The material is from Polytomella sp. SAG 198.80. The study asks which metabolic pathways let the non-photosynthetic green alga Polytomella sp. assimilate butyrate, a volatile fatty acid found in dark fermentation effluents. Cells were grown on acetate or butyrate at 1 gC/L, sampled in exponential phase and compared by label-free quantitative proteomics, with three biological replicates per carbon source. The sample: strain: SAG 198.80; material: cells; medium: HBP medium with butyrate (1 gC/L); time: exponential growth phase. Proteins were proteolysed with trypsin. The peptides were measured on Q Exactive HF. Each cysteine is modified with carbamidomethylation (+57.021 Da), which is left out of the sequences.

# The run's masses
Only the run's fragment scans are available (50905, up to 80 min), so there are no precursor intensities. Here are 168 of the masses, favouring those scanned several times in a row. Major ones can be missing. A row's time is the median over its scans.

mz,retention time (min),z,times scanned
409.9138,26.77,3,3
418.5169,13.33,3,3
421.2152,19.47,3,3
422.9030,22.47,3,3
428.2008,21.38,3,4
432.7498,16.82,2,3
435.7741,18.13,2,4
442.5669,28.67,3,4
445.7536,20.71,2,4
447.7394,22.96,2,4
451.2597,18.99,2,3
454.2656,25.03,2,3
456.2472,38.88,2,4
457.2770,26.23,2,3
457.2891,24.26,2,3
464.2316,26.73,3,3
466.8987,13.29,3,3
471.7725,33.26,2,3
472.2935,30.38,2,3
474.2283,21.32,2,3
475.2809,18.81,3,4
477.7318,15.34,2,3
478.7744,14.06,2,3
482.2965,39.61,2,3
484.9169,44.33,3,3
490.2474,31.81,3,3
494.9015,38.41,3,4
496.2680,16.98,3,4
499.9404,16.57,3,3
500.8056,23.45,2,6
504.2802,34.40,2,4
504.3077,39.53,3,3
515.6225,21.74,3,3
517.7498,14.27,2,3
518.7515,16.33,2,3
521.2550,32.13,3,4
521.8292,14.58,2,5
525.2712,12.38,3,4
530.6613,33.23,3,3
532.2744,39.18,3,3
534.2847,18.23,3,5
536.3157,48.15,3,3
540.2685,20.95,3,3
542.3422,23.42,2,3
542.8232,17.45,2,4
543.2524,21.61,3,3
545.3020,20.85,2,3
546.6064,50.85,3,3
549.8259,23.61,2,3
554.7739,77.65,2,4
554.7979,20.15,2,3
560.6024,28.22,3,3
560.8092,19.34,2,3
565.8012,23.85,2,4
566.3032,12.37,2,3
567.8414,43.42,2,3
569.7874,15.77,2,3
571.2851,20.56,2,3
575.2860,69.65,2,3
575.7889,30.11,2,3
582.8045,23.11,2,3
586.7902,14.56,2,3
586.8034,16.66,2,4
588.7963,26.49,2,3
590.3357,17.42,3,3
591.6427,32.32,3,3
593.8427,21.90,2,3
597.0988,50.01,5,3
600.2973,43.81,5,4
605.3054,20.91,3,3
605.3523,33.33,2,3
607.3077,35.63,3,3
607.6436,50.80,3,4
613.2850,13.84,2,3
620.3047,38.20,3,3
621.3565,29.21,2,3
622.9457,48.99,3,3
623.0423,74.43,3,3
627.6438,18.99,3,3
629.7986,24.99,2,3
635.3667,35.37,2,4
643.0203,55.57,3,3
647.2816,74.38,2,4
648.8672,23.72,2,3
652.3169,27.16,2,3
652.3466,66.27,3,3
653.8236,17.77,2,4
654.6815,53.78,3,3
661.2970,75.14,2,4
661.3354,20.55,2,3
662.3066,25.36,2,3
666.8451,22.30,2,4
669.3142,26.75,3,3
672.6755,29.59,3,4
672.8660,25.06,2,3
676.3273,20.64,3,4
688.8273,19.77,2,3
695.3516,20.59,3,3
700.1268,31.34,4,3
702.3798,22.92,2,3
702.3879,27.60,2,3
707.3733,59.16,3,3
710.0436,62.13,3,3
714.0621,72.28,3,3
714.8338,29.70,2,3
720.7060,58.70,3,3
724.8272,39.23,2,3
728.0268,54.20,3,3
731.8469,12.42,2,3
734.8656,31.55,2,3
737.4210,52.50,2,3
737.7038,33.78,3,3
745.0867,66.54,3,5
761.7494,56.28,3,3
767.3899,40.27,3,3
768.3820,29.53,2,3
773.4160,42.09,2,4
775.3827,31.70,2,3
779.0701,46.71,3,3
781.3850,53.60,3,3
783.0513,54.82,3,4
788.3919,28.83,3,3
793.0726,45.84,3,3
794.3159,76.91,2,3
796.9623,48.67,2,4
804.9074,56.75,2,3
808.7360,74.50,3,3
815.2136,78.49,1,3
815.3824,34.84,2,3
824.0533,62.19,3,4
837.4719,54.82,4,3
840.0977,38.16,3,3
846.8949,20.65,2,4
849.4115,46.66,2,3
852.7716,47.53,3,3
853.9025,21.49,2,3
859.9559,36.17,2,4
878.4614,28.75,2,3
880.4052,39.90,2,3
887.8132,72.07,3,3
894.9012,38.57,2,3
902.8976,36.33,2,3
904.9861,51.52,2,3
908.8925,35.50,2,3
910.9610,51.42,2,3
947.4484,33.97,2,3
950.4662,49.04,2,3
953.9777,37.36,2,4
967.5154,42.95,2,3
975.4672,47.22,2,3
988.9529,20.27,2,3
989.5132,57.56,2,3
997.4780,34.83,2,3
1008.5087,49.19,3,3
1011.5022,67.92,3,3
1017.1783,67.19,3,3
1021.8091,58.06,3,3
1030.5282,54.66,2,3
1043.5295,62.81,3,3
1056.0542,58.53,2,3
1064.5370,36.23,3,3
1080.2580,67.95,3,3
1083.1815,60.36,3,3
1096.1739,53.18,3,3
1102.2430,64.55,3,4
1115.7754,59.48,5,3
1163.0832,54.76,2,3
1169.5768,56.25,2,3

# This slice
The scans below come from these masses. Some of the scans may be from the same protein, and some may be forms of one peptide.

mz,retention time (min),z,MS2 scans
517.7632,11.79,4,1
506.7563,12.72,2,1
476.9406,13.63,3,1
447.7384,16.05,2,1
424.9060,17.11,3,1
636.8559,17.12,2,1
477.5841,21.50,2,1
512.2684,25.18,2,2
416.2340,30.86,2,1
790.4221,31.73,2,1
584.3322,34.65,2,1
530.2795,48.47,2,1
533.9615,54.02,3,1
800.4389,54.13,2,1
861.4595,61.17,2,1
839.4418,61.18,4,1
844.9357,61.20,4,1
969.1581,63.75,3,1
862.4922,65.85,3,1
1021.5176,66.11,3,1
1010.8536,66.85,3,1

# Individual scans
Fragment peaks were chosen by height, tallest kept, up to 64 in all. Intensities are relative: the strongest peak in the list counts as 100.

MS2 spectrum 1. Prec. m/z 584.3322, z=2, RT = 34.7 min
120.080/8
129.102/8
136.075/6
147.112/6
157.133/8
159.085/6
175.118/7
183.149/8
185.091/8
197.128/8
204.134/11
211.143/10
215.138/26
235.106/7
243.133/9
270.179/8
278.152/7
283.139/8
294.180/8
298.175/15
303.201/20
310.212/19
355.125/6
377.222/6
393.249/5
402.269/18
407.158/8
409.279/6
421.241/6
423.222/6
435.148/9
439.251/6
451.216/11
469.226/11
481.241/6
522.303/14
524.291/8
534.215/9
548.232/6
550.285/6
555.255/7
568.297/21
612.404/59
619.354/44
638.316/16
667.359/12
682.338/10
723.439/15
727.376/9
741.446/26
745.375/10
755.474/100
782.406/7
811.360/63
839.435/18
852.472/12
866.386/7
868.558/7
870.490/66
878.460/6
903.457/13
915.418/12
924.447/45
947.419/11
Interpreted peaks:
147.112 y1
204.134 y2
303.201 y3
402.269 y4
612.404 y6
741.446 y7
870.490 y8
185.091 b2
298.175 b3
129.102 y1-18
723.439 y7-18
852.472 y8-18
270.179 a3
310.212 internal-PIV
409.279 internal-PIVV
439.251 internal-EPIV
469.226 internal-IEEP
Candidate peptides:
- [Acetyl]-AAIEEPIVVGK | 0.99
Probably co-isolated: EILGDDFVMK (2+, m/z 583.79): b2 243.133, y2 278.152, y3 377.222, y4 524.291, y7 811.360, y8 924.447

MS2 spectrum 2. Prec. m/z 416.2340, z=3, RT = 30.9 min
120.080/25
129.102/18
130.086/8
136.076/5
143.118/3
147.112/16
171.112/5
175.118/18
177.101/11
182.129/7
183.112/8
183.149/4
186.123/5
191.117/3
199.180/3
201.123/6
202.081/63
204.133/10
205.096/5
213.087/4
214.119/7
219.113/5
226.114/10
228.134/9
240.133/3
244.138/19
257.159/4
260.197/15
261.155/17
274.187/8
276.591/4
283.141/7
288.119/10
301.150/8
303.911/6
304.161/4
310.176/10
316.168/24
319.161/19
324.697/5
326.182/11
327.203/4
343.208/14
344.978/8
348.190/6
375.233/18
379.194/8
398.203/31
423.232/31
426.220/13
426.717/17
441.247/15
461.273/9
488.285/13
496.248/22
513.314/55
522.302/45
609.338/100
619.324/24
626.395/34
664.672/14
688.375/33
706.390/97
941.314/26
Interpreted peaks:
175.118 y1
274.187 y2
375.233 y3
522.302 y4
609.338 y5
706.390 y6
228.134 b2
327.203 b3
441.247 b4
257.159 y2-17
688.375 y6-18
310.176 b3-17
423.232 b4-18
348.190 internal-FTV
398.203 internal-NVPS
120.080 F immonium
Candidate peptides:
- QVVNVPSFTVR isolated at M+1 | 0.98

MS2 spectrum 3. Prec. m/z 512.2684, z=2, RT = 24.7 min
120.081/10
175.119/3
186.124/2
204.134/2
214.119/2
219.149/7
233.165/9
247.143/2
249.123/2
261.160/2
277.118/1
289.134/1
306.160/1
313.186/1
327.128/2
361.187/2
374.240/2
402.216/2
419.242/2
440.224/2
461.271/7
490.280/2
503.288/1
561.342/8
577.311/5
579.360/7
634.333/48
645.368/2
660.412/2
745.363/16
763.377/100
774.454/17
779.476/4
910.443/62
Interpreted peaks:
175.119 y1
306.160 y2
419.242 y3
490.280 y4
577.311 y5
634.333 y6
763.377 y7
910.443 y8
261.160 b2
289.134 y2-17
402.216 y3-17
745.363 y7-18
233.165 a2
249.123 internal-FE-28
277.118 internal-FE
120.081 F immonium
Candidate peptides:
- IFEGSALMR | 0.99

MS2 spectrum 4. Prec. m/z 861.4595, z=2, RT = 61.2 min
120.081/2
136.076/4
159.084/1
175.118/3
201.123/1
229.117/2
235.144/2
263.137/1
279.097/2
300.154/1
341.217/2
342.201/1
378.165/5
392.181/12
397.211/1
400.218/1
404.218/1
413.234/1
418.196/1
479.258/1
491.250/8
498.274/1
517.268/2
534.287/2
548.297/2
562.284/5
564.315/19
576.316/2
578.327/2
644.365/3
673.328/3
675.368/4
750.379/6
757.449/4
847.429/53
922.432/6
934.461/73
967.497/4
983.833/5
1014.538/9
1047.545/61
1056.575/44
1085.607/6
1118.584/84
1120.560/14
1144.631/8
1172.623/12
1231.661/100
Interpreted peaks:
175.118 y1
564.315 y4
750.379 y6
847.429 y7
934.461 y8
1047.545 y9
1118.584 y10
1231.661 y11
229.117 b2
392.181 b3
491.250 b4
675.368 b6
400.218 y3-17
201.123 a2
235.144 internal-YV-28
263.137 internal-YV
279.097 internal-DY
378.165 internal-DYV
120.081 F immonium
136.076 Y immonium
Candidate peptides:
- LDYVLALSPADFLER | 0.99

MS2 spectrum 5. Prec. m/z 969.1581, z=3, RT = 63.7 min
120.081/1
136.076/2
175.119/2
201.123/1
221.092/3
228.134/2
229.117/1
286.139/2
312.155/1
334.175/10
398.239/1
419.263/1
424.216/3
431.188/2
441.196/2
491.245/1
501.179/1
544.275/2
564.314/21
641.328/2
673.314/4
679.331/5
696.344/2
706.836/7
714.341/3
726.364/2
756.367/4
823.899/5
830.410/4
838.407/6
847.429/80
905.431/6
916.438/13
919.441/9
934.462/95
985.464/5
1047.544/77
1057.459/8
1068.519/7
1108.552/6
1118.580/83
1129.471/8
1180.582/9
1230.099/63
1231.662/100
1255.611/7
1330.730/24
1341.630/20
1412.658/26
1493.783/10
Against scan 4, this peptide measures about 1183.55 Da heavier. The peaks in common include scan 4's y1, y4, y7, y8, y9, y10 and y11. Shifted by that mass: that scan's b2 to 1412.658 (b12 here).
Interpreted peaks:
175.119 y1
564.314 y4
679.331 y5
847.429 y7
424.216 y7^2
934.462 y8
1047.544 y9
1118.580 y10
1231.662 y11
1330.730 y12
1493.783 y13
1108.552 y19^2
1230.099 y21^2
221.092 b2
334.175 b3
919.441 b8
1412.658 b12
706.836 b12^2
830.410 y7-17
916.438 y8-18
544.275 b5-17
673.314 b6-17
201.123 internal-LS
228.134 internal-LN
229.117 internal-LD
398.239 internal-GLLN
431.188 internal-PADF
491.245 internal-LDYV
120.081 F immonium
136.076 Y immonium
Candidate peptides:
- YGLLNETQDKLDYVLALSPADFLER, carrying a sodium ion in place of a proton (+21.982 Da) at an undetermined site | 0.90

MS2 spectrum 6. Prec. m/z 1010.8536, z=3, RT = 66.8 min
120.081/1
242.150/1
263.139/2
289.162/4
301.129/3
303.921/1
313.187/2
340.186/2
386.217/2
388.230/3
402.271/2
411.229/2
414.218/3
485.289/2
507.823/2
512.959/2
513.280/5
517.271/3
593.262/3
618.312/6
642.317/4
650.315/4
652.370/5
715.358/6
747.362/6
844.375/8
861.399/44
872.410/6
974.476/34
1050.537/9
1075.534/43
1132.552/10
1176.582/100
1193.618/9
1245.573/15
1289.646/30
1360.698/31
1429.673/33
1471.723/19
Interpreted peaks:
289.162 y3
388.230 y4
517.271 y5
618.312 y6
747.362 y7
861.399 y8
974.476 y9
1075.534 y10
1176.582 y11
1289.646 y12
1360.698 y13
301.129 b3
414.218 b4
513.280 b5
642.317 b6
1245.573 b11
1429.673 b13
844.375 y8-17
1471.723 y14-17
386.217 a4
485.289 a5
242.150 internal-IQ
313.187 internal-AIQ
340.186 internal-PEL
120.081 F immonium
Candidate peptides:
- GWGLVEFETPELAIQAITTLNETEVGGR | 0.99

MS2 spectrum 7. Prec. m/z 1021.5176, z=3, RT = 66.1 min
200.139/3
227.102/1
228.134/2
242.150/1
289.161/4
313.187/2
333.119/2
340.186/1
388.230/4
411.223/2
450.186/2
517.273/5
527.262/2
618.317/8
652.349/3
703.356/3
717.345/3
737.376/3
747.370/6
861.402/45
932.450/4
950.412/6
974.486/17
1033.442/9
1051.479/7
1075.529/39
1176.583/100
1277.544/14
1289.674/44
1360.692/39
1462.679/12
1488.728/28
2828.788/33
Compared with scan 6, the neutral mass is about 31.99 Da heavier. The peaks in common include scan 6's y6, y7, y8, y9, y10, y11, y12 and y13. Moved by the same mass: scan 6's b3 to 333.119, b11 to 1277.544.
Interpreted peaks:
289.161 y3
388.230 y4
517.273 y5
618.317 y6
747.370 y7
861.402 y8
974.486 y9
1075.529 y10
1176.583 y11
1289.674 y12
1360.692 y13
333.119 b3
950.412 b8
1051.479 b9
1277.544 b11
527.262 b5-18
1033.442 b9-18
200.139 internal-LN-28
227.102 internal-PE
228.134 internal-LN
242.150 internal-IQ
313.187 internal-AIQ
340.186 internal-PEL
411.223 internal-PELA
Candidate peptides:
- GW[Dioxidation]GLVEFETPELAIQAITTLNETEVGGR | 0.85
- another sequence or form | 0.15

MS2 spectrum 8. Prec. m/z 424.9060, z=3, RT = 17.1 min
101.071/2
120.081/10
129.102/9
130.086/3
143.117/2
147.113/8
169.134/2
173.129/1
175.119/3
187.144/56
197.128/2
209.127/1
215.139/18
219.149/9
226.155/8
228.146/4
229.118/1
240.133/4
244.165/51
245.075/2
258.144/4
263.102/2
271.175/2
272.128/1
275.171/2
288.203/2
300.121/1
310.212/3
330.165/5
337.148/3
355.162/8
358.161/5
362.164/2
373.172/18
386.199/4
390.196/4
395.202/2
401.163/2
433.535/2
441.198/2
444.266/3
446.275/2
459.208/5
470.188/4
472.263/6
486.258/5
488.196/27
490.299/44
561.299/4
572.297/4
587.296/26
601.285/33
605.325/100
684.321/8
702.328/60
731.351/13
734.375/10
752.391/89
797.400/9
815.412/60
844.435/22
Interpreted peaks:
147.113 y1
244.165 y2
731.351 y6
844.435 y7
215.139 b2
129.102 y1-18
130.086 y1-17
226.155 y2-18
197.128 b2-18
310.212 b3-18
187.144 a2
330.165 internal-TLD
355.162 internal-DEK-18
358.161 internal-LDE
373.172 internal-DEK
459.208 internal-TLDE
486.258 internal-LDEK
488.196 internal-DEKD
Candidate peptides:
- TLLTLDEKDPK | 0.99

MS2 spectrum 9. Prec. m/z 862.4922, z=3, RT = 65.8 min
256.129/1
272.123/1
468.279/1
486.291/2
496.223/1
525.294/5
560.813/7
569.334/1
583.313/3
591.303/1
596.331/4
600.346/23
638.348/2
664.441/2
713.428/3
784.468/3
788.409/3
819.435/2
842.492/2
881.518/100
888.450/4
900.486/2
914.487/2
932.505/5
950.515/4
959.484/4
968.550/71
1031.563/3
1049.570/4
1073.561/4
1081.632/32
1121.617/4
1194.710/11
Interpreted peaks:
600.346 y6
713.428 y7
784.468 y8
881.518 y9
968.550 y10
1081.632 y11
1194.710 y12
486.291 b5
950.515 b9
583.313 y6-17
468.279 b5-18
932.505 b9-18
256.129 internal-SPA
272.123 internal-AAE
Candidate peptides:
- TTLGLTYSLVAAEALLSPAIPSVAAR | 0.90

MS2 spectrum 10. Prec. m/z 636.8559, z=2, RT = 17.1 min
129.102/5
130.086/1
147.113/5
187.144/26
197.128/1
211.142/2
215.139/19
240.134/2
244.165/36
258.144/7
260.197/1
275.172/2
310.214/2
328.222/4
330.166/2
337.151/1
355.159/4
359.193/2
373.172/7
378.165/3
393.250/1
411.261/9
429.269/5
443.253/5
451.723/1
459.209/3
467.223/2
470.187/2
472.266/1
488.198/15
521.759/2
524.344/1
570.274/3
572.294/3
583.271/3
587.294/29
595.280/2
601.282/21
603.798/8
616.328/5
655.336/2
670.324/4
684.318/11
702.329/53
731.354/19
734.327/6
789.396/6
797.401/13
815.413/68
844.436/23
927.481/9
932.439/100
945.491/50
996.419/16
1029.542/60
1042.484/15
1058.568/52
Same neutral mass as scan 8, in a different charge state and at about the same time. Recurring here: that scan's b2, y1, y2, y6 and y7.
Interpreted peaks:
147.113 y1
244.165 y2
359.193 y3
616.328 y5
731.354 y6
844.436 y7
945.491 y8
1058.568 y9
215.139 b2
328.222 b3
429.269 b4
1029.542 b9
129.102 y1-18
130.086 y1-17
927.481 y8-18
197.128 b2-18
310.214 b3-18
411.261 b4-18
524.344 b5-18
187.144 a2
240.134 internal-EK-18
258.144 internal-EK
330.166 internal-TLD
355.159 internal-DEK-18
373.172 internal-DEK
459.209 internal-TLDE
488.198 internal-DEKD
Candidate peptides:
- TLLTLDEKDPK | 0.99

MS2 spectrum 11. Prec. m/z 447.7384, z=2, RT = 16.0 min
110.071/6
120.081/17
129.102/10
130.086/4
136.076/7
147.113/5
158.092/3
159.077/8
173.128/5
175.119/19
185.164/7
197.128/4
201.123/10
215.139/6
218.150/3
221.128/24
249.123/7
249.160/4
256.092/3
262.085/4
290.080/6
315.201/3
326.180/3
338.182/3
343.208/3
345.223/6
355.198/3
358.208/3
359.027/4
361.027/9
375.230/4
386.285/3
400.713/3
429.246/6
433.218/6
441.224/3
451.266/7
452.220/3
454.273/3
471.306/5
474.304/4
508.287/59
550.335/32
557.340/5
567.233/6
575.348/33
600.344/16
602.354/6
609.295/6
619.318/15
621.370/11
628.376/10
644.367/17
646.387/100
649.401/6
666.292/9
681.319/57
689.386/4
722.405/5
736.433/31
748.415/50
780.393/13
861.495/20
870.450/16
Interpreted peaks:
175.119 y1
345.223 y3
508.287 y4
201.123 b2
158.092 y1-17
619.318 y5-18
173.128 a2
136.076 Y immonium
Candidate peptides:
- TVGEYGLR | 0.60
- another sequence or form | 0.40

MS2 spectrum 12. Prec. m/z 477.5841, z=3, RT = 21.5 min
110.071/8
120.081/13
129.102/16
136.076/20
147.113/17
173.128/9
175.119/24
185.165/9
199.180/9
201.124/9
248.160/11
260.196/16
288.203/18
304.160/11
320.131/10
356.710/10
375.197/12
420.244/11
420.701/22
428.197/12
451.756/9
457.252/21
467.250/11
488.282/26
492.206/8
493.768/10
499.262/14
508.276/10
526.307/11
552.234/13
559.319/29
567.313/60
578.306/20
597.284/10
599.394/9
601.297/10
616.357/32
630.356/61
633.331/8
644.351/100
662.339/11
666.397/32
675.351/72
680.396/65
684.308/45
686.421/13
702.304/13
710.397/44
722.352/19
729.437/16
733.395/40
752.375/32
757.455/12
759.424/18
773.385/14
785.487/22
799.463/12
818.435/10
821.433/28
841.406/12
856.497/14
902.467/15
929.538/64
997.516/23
Interpreted peaks:
175.119 y1
304.160 y2
375.197 y3
488.282 y4
559.319 y5
630.356 y6
597.284 b6-18
684.308 b7-18
110.071 H immonium
136.076 Y immonium
Candidate peptides:
- GHLGSYSVAALAER | 0.99

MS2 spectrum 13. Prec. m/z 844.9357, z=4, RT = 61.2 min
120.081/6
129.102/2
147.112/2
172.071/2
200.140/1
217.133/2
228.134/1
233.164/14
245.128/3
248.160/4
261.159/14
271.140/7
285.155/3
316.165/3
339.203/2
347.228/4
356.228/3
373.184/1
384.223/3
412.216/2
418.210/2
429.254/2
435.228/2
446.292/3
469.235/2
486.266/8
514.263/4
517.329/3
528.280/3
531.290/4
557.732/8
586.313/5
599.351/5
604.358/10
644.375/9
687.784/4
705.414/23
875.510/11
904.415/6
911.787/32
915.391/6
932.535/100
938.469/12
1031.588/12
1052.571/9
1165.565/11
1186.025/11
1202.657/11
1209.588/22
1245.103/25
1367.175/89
Interpreted peaks:
147.112 y1
248.160 y2
347.228 y3
446.292 y4
517.329 y5
604.358 y6
705.414 y7
875.510 y9
932.535 y10
1031.588 y11
1202.657 y13
1209.588 y23^2
1245.103 y24^2
1367.175 y26^2
911.787 y26^3
261.159 b2
531.290 b5
644.375 b6
129.102 y1-18
429.254 y9-18^2
514.263 b5-17
233.164 a2
172.071 internal-GN
200.140 internal-NL-28
217.133 internal-PF-28
228.134 internal-NL
245.128 internal-PF
271.140 internal-VGN
285.155 internal-GNL
316.165 internal-PFA
384.223 internal-VGNL
120.081 F immonium
Candidate peptides:
- IFVGNLPFATTDEELKETFNGVGGLTSAVVTK plus a sodium ion in place of a proton (+21.982 Da), site not determined | 0.40
- another sequence or form | 0.60

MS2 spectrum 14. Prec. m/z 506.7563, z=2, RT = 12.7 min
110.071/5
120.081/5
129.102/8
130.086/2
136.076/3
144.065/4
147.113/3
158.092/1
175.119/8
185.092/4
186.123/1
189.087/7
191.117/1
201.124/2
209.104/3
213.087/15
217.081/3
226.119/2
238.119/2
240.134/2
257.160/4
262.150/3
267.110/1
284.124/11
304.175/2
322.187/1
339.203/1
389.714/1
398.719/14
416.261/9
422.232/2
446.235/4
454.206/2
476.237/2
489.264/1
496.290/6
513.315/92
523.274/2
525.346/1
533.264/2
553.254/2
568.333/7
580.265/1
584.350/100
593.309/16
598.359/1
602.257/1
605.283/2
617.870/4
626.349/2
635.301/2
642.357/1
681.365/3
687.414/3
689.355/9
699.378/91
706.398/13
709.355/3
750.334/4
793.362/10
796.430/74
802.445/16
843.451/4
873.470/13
Interpreted peaks:
175.119 y1
416.261 y4
513.315 y5
257.160 y5^2
584.350 y6
699.378 y7
796.430 y8
398.719 y8^2
217.081 b2
158.092 y1-17
496.290 y5-17
681.365 y7-18
389.714 y8-18^2
189.087 a2
185.092 internal-PD-28
213.087 internal-PD
226.119 internal-APG
284.124 internal-PDA
339.203 internal-APGL
Candidate peptides:
- DTPDAPGLAR | 0.99

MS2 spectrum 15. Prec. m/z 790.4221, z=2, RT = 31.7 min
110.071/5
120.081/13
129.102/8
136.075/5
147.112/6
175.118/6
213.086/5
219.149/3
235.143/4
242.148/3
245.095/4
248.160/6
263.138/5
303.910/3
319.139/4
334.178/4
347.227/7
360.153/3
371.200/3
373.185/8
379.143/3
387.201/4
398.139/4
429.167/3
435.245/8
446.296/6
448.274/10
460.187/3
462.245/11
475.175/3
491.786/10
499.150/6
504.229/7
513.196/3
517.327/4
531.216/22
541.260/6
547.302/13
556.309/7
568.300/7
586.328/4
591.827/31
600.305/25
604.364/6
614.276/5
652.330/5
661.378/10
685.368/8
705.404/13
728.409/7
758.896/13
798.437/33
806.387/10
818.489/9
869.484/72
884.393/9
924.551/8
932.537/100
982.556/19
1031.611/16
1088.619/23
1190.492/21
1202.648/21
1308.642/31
Interpreted peaks:
147.112 y1
248.160 y2
347.227 y3
446.296 y4
517.327 y5
604.364 y6
705.404 y7
818.489 y8
932.537 y10
1031.611 y11
1088.619 y12
129.102 y1-18
213.086 b2-18
360.153 b3-18
475.175 b4-17
531.216 b5-18
319.139 internal-FNG
120.081 F immonium
Candidate peptides:
- ETFNGVGGLTSAVVTK | 0.99

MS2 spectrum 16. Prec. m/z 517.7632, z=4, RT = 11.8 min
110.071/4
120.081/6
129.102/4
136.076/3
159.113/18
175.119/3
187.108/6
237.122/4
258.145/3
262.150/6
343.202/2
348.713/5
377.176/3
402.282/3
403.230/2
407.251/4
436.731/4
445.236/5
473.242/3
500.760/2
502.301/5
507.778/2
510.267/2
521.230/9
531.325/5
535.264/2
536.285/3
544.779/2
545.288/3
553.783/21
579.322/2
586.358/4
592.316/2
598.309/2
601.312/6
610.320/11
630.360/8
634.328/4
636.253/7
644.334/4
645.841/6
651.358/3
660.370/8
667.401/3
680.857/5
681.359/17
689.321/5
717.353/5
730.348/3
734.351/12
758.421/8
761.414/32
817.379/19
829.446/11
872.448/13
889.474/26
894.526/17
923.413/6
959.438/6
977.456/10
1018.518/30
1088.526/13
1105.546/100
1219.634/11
Interpreted peaks:
175.119 y1
262.150 y2
377.176 y3
521.230 y5
636.253 y6
407.251 b3
667.401 b5
894.526 b7
507.778 b8-17^2
110.071 H immonium
120.081 F immonium
Candidate peptides:
- IRHFIVQHLNSSDGSDSR | 0.90

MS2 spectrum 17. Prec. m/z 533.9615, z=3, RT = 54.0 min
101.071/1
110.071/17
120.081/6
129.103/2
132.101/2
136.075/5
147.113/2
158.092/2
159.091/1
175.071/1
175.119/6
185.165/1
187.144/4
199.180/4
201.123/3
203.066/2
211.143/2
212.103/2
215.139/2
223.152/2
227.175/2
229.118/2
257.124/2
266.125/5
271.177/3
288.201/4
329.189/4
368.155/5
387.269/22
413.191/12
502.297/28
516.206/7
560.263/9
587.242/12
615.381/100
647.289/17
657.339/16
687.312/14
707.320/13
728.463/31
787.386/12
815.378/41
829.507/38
Interpreted peaks:
175.119 y1
288.201 y2
387.269 y3
502.297 y4
615.381 y5
728.463 y6
829.507 y7
203.066 b2
516.206 b5
587.242 b6
158.092 y1-17
271.177 y2-17
175.071 a2
187.144 internal-LT-28
199.180 internal-IL-28
201.123 internal-LD-28
215.139 internal-LT
227.175 internal-IL
229.118 internal-LD
257.124 internal-NAA
101.071 Q immonium
Candidate peptides:
- SDQNAAALTILDVIR | 0.99

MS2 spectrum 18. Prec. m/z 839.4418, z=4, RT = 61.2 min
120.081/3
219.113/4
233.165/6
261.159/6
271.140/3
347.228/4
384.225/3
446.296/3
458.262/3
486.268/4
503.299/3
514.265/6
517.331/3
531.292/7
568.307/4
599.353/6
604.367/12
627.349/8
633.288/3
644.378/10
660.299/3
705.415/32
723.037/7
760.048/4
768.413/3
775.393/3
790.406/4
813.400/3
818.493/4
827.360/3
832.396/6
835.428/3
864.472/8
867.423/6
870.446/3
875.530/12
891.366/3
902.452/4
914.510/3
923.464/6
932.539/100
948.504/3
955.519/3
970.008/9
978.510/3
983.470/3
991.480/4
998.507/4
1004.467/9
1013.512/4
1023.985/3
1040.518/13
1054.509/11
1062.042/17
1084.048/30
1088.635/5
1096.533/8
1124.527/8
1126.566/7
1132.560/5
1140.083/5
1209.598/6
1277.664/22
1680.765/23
Compared with scan 15, this peptide measures about 1774.91 Da heavier. The peaks in common include that scan's y3, y4, y5, y6, y7, y8, y10 and y12.
Interpreted peaks:
347.228 y3
446.296 y4
517.331 y5
604.367 y6
705.415 y7
818.493 y8
875.530 y9
932.539 y10
1088.635 y12
790.406 y16^2
261.159 b2
531.292 b5
644.378 b6
458.262 y10-17^2
514.265 b5-17
627.349 b6-17
233.165 a2
503.299 a5
219.113 internal-FA
271.140 internal-VGN
384.225 internal-VGNL
633.288 internal-PFATTD
120.081 F immonium
Candidate peptides:
- IFVGNLPFATTDEELKETFNGVGGLTSAVVTK | 0.90

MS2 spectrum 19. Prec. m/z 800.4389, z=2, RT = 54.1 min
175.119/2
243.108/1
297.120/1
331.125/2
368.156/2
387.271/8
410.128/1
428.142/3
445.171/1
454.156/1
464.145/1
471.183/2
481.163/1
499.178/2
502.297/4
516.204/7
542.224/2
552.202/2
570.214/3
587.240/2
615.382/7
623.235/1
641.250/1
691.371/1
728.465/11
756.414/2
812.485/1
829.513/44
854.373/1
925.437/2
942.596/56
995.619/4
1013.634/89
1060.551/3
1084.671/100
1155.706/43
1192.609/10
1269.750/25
The same neutral mass as scan 17, in a different charge state and at about the same time. Recurring here: scan 17's b5, b6, y1, y3, y4, y5, y6 and y7.
Interpreted peaks:
175.119 y1
387.271 y3
502.297 y4
615.382 y5
728.465 y6
829.513 y7
942.596 y8
1013.634 y9
1084.671 y10
1155.706 y11
1269.750 y12
331.125 b3
445.171 b4
516.204 b5
587.240 b6
812.485 y7-17
995.619 y9-18
428.142 b4-17
499.178 b5-17
570.214 b6-17
641.250 b7-17
243.108 internal-QN
Candidate peptides:
- SDQNAAALTILDVIR | 0.99

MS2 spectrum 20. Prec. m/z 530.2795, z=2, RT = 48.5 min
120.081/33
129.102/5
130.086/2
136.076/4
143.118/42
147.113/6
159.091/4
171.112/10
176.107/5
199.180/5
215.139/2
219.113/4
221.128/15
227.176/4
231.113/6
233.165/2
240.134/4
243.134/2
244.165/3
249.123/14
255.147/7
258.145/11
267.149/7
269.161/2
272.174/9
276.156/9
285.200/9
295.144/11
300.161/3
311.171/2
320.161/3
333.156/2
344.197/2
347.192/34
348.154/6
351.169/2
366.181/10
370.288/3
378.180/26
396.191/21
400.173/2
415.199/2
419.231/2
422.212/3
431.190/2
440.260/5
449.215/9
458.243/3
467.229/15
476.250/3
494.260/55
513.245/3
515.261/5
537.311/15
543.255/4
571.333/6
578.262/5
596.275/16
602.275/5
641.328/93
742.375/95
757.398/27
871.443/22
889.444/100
Interpreted peaks:
147.113 y1
276.156 y2
347.192 y3
494.260 y4
641.328 y5
742.375 y6
889.444 y7
171.112 b2
419.231 b4
129.102 y1-18
130.086 y1-17
258.145 y2-18
476.250 y4-18
143.118 a2
219.113 internal-FA
221.128 internal-FT-28
231.113 internal-FT-18
249.123 internal-FT
267.149 internal-FF-28
295.144 internal-FF
348.154 internal-FAE
366.181 internal-FFA
378.180 internal-FTF-18
396.191 internal-FTF
467.229 internal-TFFA
120.081 F immonium
Candidate peptides:
- GIFTFFAEK | 0.99

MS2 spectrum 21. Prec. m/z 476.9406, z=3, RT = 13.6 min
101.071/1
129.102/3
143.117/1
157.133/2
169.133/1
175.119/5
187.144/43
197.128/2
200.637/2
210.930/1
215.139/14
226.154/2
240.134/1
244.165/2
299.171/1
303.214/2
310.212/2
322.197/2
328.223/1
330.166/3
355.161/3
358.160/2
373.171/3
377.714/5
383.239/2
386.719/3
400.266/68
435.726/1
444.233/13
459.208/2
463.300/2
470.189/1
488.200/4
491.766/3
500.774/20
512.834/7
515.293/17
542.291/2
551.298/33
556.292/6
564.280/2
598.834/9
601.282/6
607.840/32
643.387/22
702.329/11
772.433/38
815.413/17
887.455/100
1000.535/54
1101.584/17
Compared with scan 10, the neutral mass is about 156.10 Da heavier. Shared peaks include scan 10's b2 and b3. Moved by the same mass: that scan's y1 to 303.214 (y2 here), y2 to 400.266 (y3 here), y3 to 515.293 (y4 here), y5 to 772.433 (y6 here), y6 to 887.455 (y7 here).
Interpreted peaks:
175.119 y1
303.214 y2
400.266 y3
200.637 y3^2
515.293 y4
643.387 y5
322.197 y5^2
772.433 y6
386.719 y6^2
887.455 y7
444.233 y7^2
1000.535 y8
500.774 y8^2
1101.584 y9
551.298 y9^2
607.840 y10^2
215.139 b2
328.223 b3
383.239 y3-17
377.714 y6-18^2
491.766 y8-18^2
542.291 y9-18^2
598.834 y10-18^2
197.128 b2-18
310.212 b3-18
187.144 a2
226.154 internal-PK
330.166 internal-TLD
355.161 internal-DEK-18
358.160 internal-LDE
373.171 internal-DEK
459.208 internal-TLDE
488.200 internal-DEKD
Candidate peptides:
- TLLTLDEKDPKR | 0.99

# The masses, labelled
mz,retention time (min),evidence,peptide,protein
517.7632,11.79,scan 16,IRHFIVQHLNSSDGSDSR,Uncharacterized protein (A0A7S0YCV8)
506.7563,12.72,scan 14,DTPDAPGLAR,Uncharacterized protein (A0A7S0VAM7)
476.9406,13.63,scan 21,TLLTLDEKDPKR,40S ribosomal protein S9 (A0A7S0YU52)
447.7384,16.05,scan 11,TVGEYGLR (uncertain),"a variant or close relative of 40S ribosomal protein S9 (A0A7S0YU52), if the peptide is right"
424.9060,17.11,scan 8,TLLTLDEKDPK,40S ribosomal protein S9 (A0A7S0YU52)
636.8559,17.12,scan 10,TLLTLDEKDPK,40S ribosomal protein S9 (A0A7S0YU52)
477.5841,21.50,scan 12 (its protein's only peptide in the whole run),GHLGSYSVAALAER,Threonylcarbamoyladenosine tRNA methylthiotransferase (A0A7S0V8Q1) (rests on one peptide)
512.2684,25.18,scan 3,IFEGSALMR,40S ribosomal protein S9 (A0A7S0YU52)
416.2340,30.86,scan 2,QVVNVPSFTVR isolated at M+1,40S ribosomal protein S9 (A0A7S0YU52)
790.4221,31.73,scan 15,ETFNGVGGLTSAVVTK,Uncharacterized protein (A0A7S0VLB8)
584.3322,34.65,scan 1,[Acetyl]-AAIEEPIVVGK,Uncharacterized protein (A0A7S0VLB8)
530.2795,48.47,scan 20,GIFTFFAEK,Uncharacterized protein (A0A7S0YCV8)
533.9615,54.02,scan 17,SDQNAAALTILDVIR,Uncharacterized protein (A0A7S0YCV8)
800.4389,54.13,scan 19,SDQNAAALTILDVIR,Uncharacterized protein (A0A7S0YCV8)
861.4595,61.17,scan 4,LDYVLALSPADFLER,40S ribosomal protein S9 (A0A7S0YU52)
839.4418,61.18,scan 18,IFVGNLPFATTDEELKETFNGVGGLTSAVVTK,Uncharacterized protein (A0A7S0VLB8)
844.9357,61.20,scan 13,"IFVGNLPFATTDEELKETFNGVGGLTSAVVTK plus a sodium ion in place of a proton (+21.982 Da), site not determined (only a guess)","Uncharacterized protein (A0A7S0VLB8), if the peptide is right"
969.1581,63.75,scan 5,YGLLNETQDKLDYVLALSPADFLER with a sodium ion in place of a proton (+21.982 Da); the site is not settled,40S ribosomal protein S9 (A0A7S0YU52)
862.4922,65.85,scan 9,TTLGLTYSLVAAEALLSPAIPSVAAR,Uncharacterized protein (A0A7S0VAM7)
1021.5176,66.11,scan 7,GW[Dioxidation]GLVEFETPELAIQAITTLNETEVGGR,Uncharacterized protein (A0A7S0VLB8)
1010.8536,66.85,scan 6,GWGLVEFETPELAIQAITTLNETEVGGR,Uncharacterized protein (A0A7S0VLB8)

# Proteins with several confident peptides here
- Scans 1, 6, 7, 15 and 18: 4 peptides of Uncharacterized protein (PPAR00522_LOCUS20452, A0A7S0VLB8, Polytomella parva). These scans cover residues 2-12, 14-45 and 52-79 of its 205 residues. Scan 13 may belong here too.
- Scans 2, 3, 4, 5, 8, 10 and 21: 6 peptides of 40S ribosomal protein S9 (PPAR00522_LOCUS22272, A0A7S0YU52, Polytomella parva). These scans cover residues 60-80, 85-109 and 141-151 of its 189 residues. Scan 11 may belong here too.
- Scans 9 and 14: 2 peptides of Uncharacterized protein (PPAR00522_LOCUS15600, A0A7S0VAM7, Polytomella parva). These scans cover residues 203-228 and 330-339 of its 556 residues.
- Scans 16, 17, 19 and 20: 3 peptides of Uncharacterized protein (PPAR00522_LOCUS5650, A0A7S0YCV8, Polytomella parva). These scans cover residues 40-54, 86-103 and 330-338 of its 346 residues.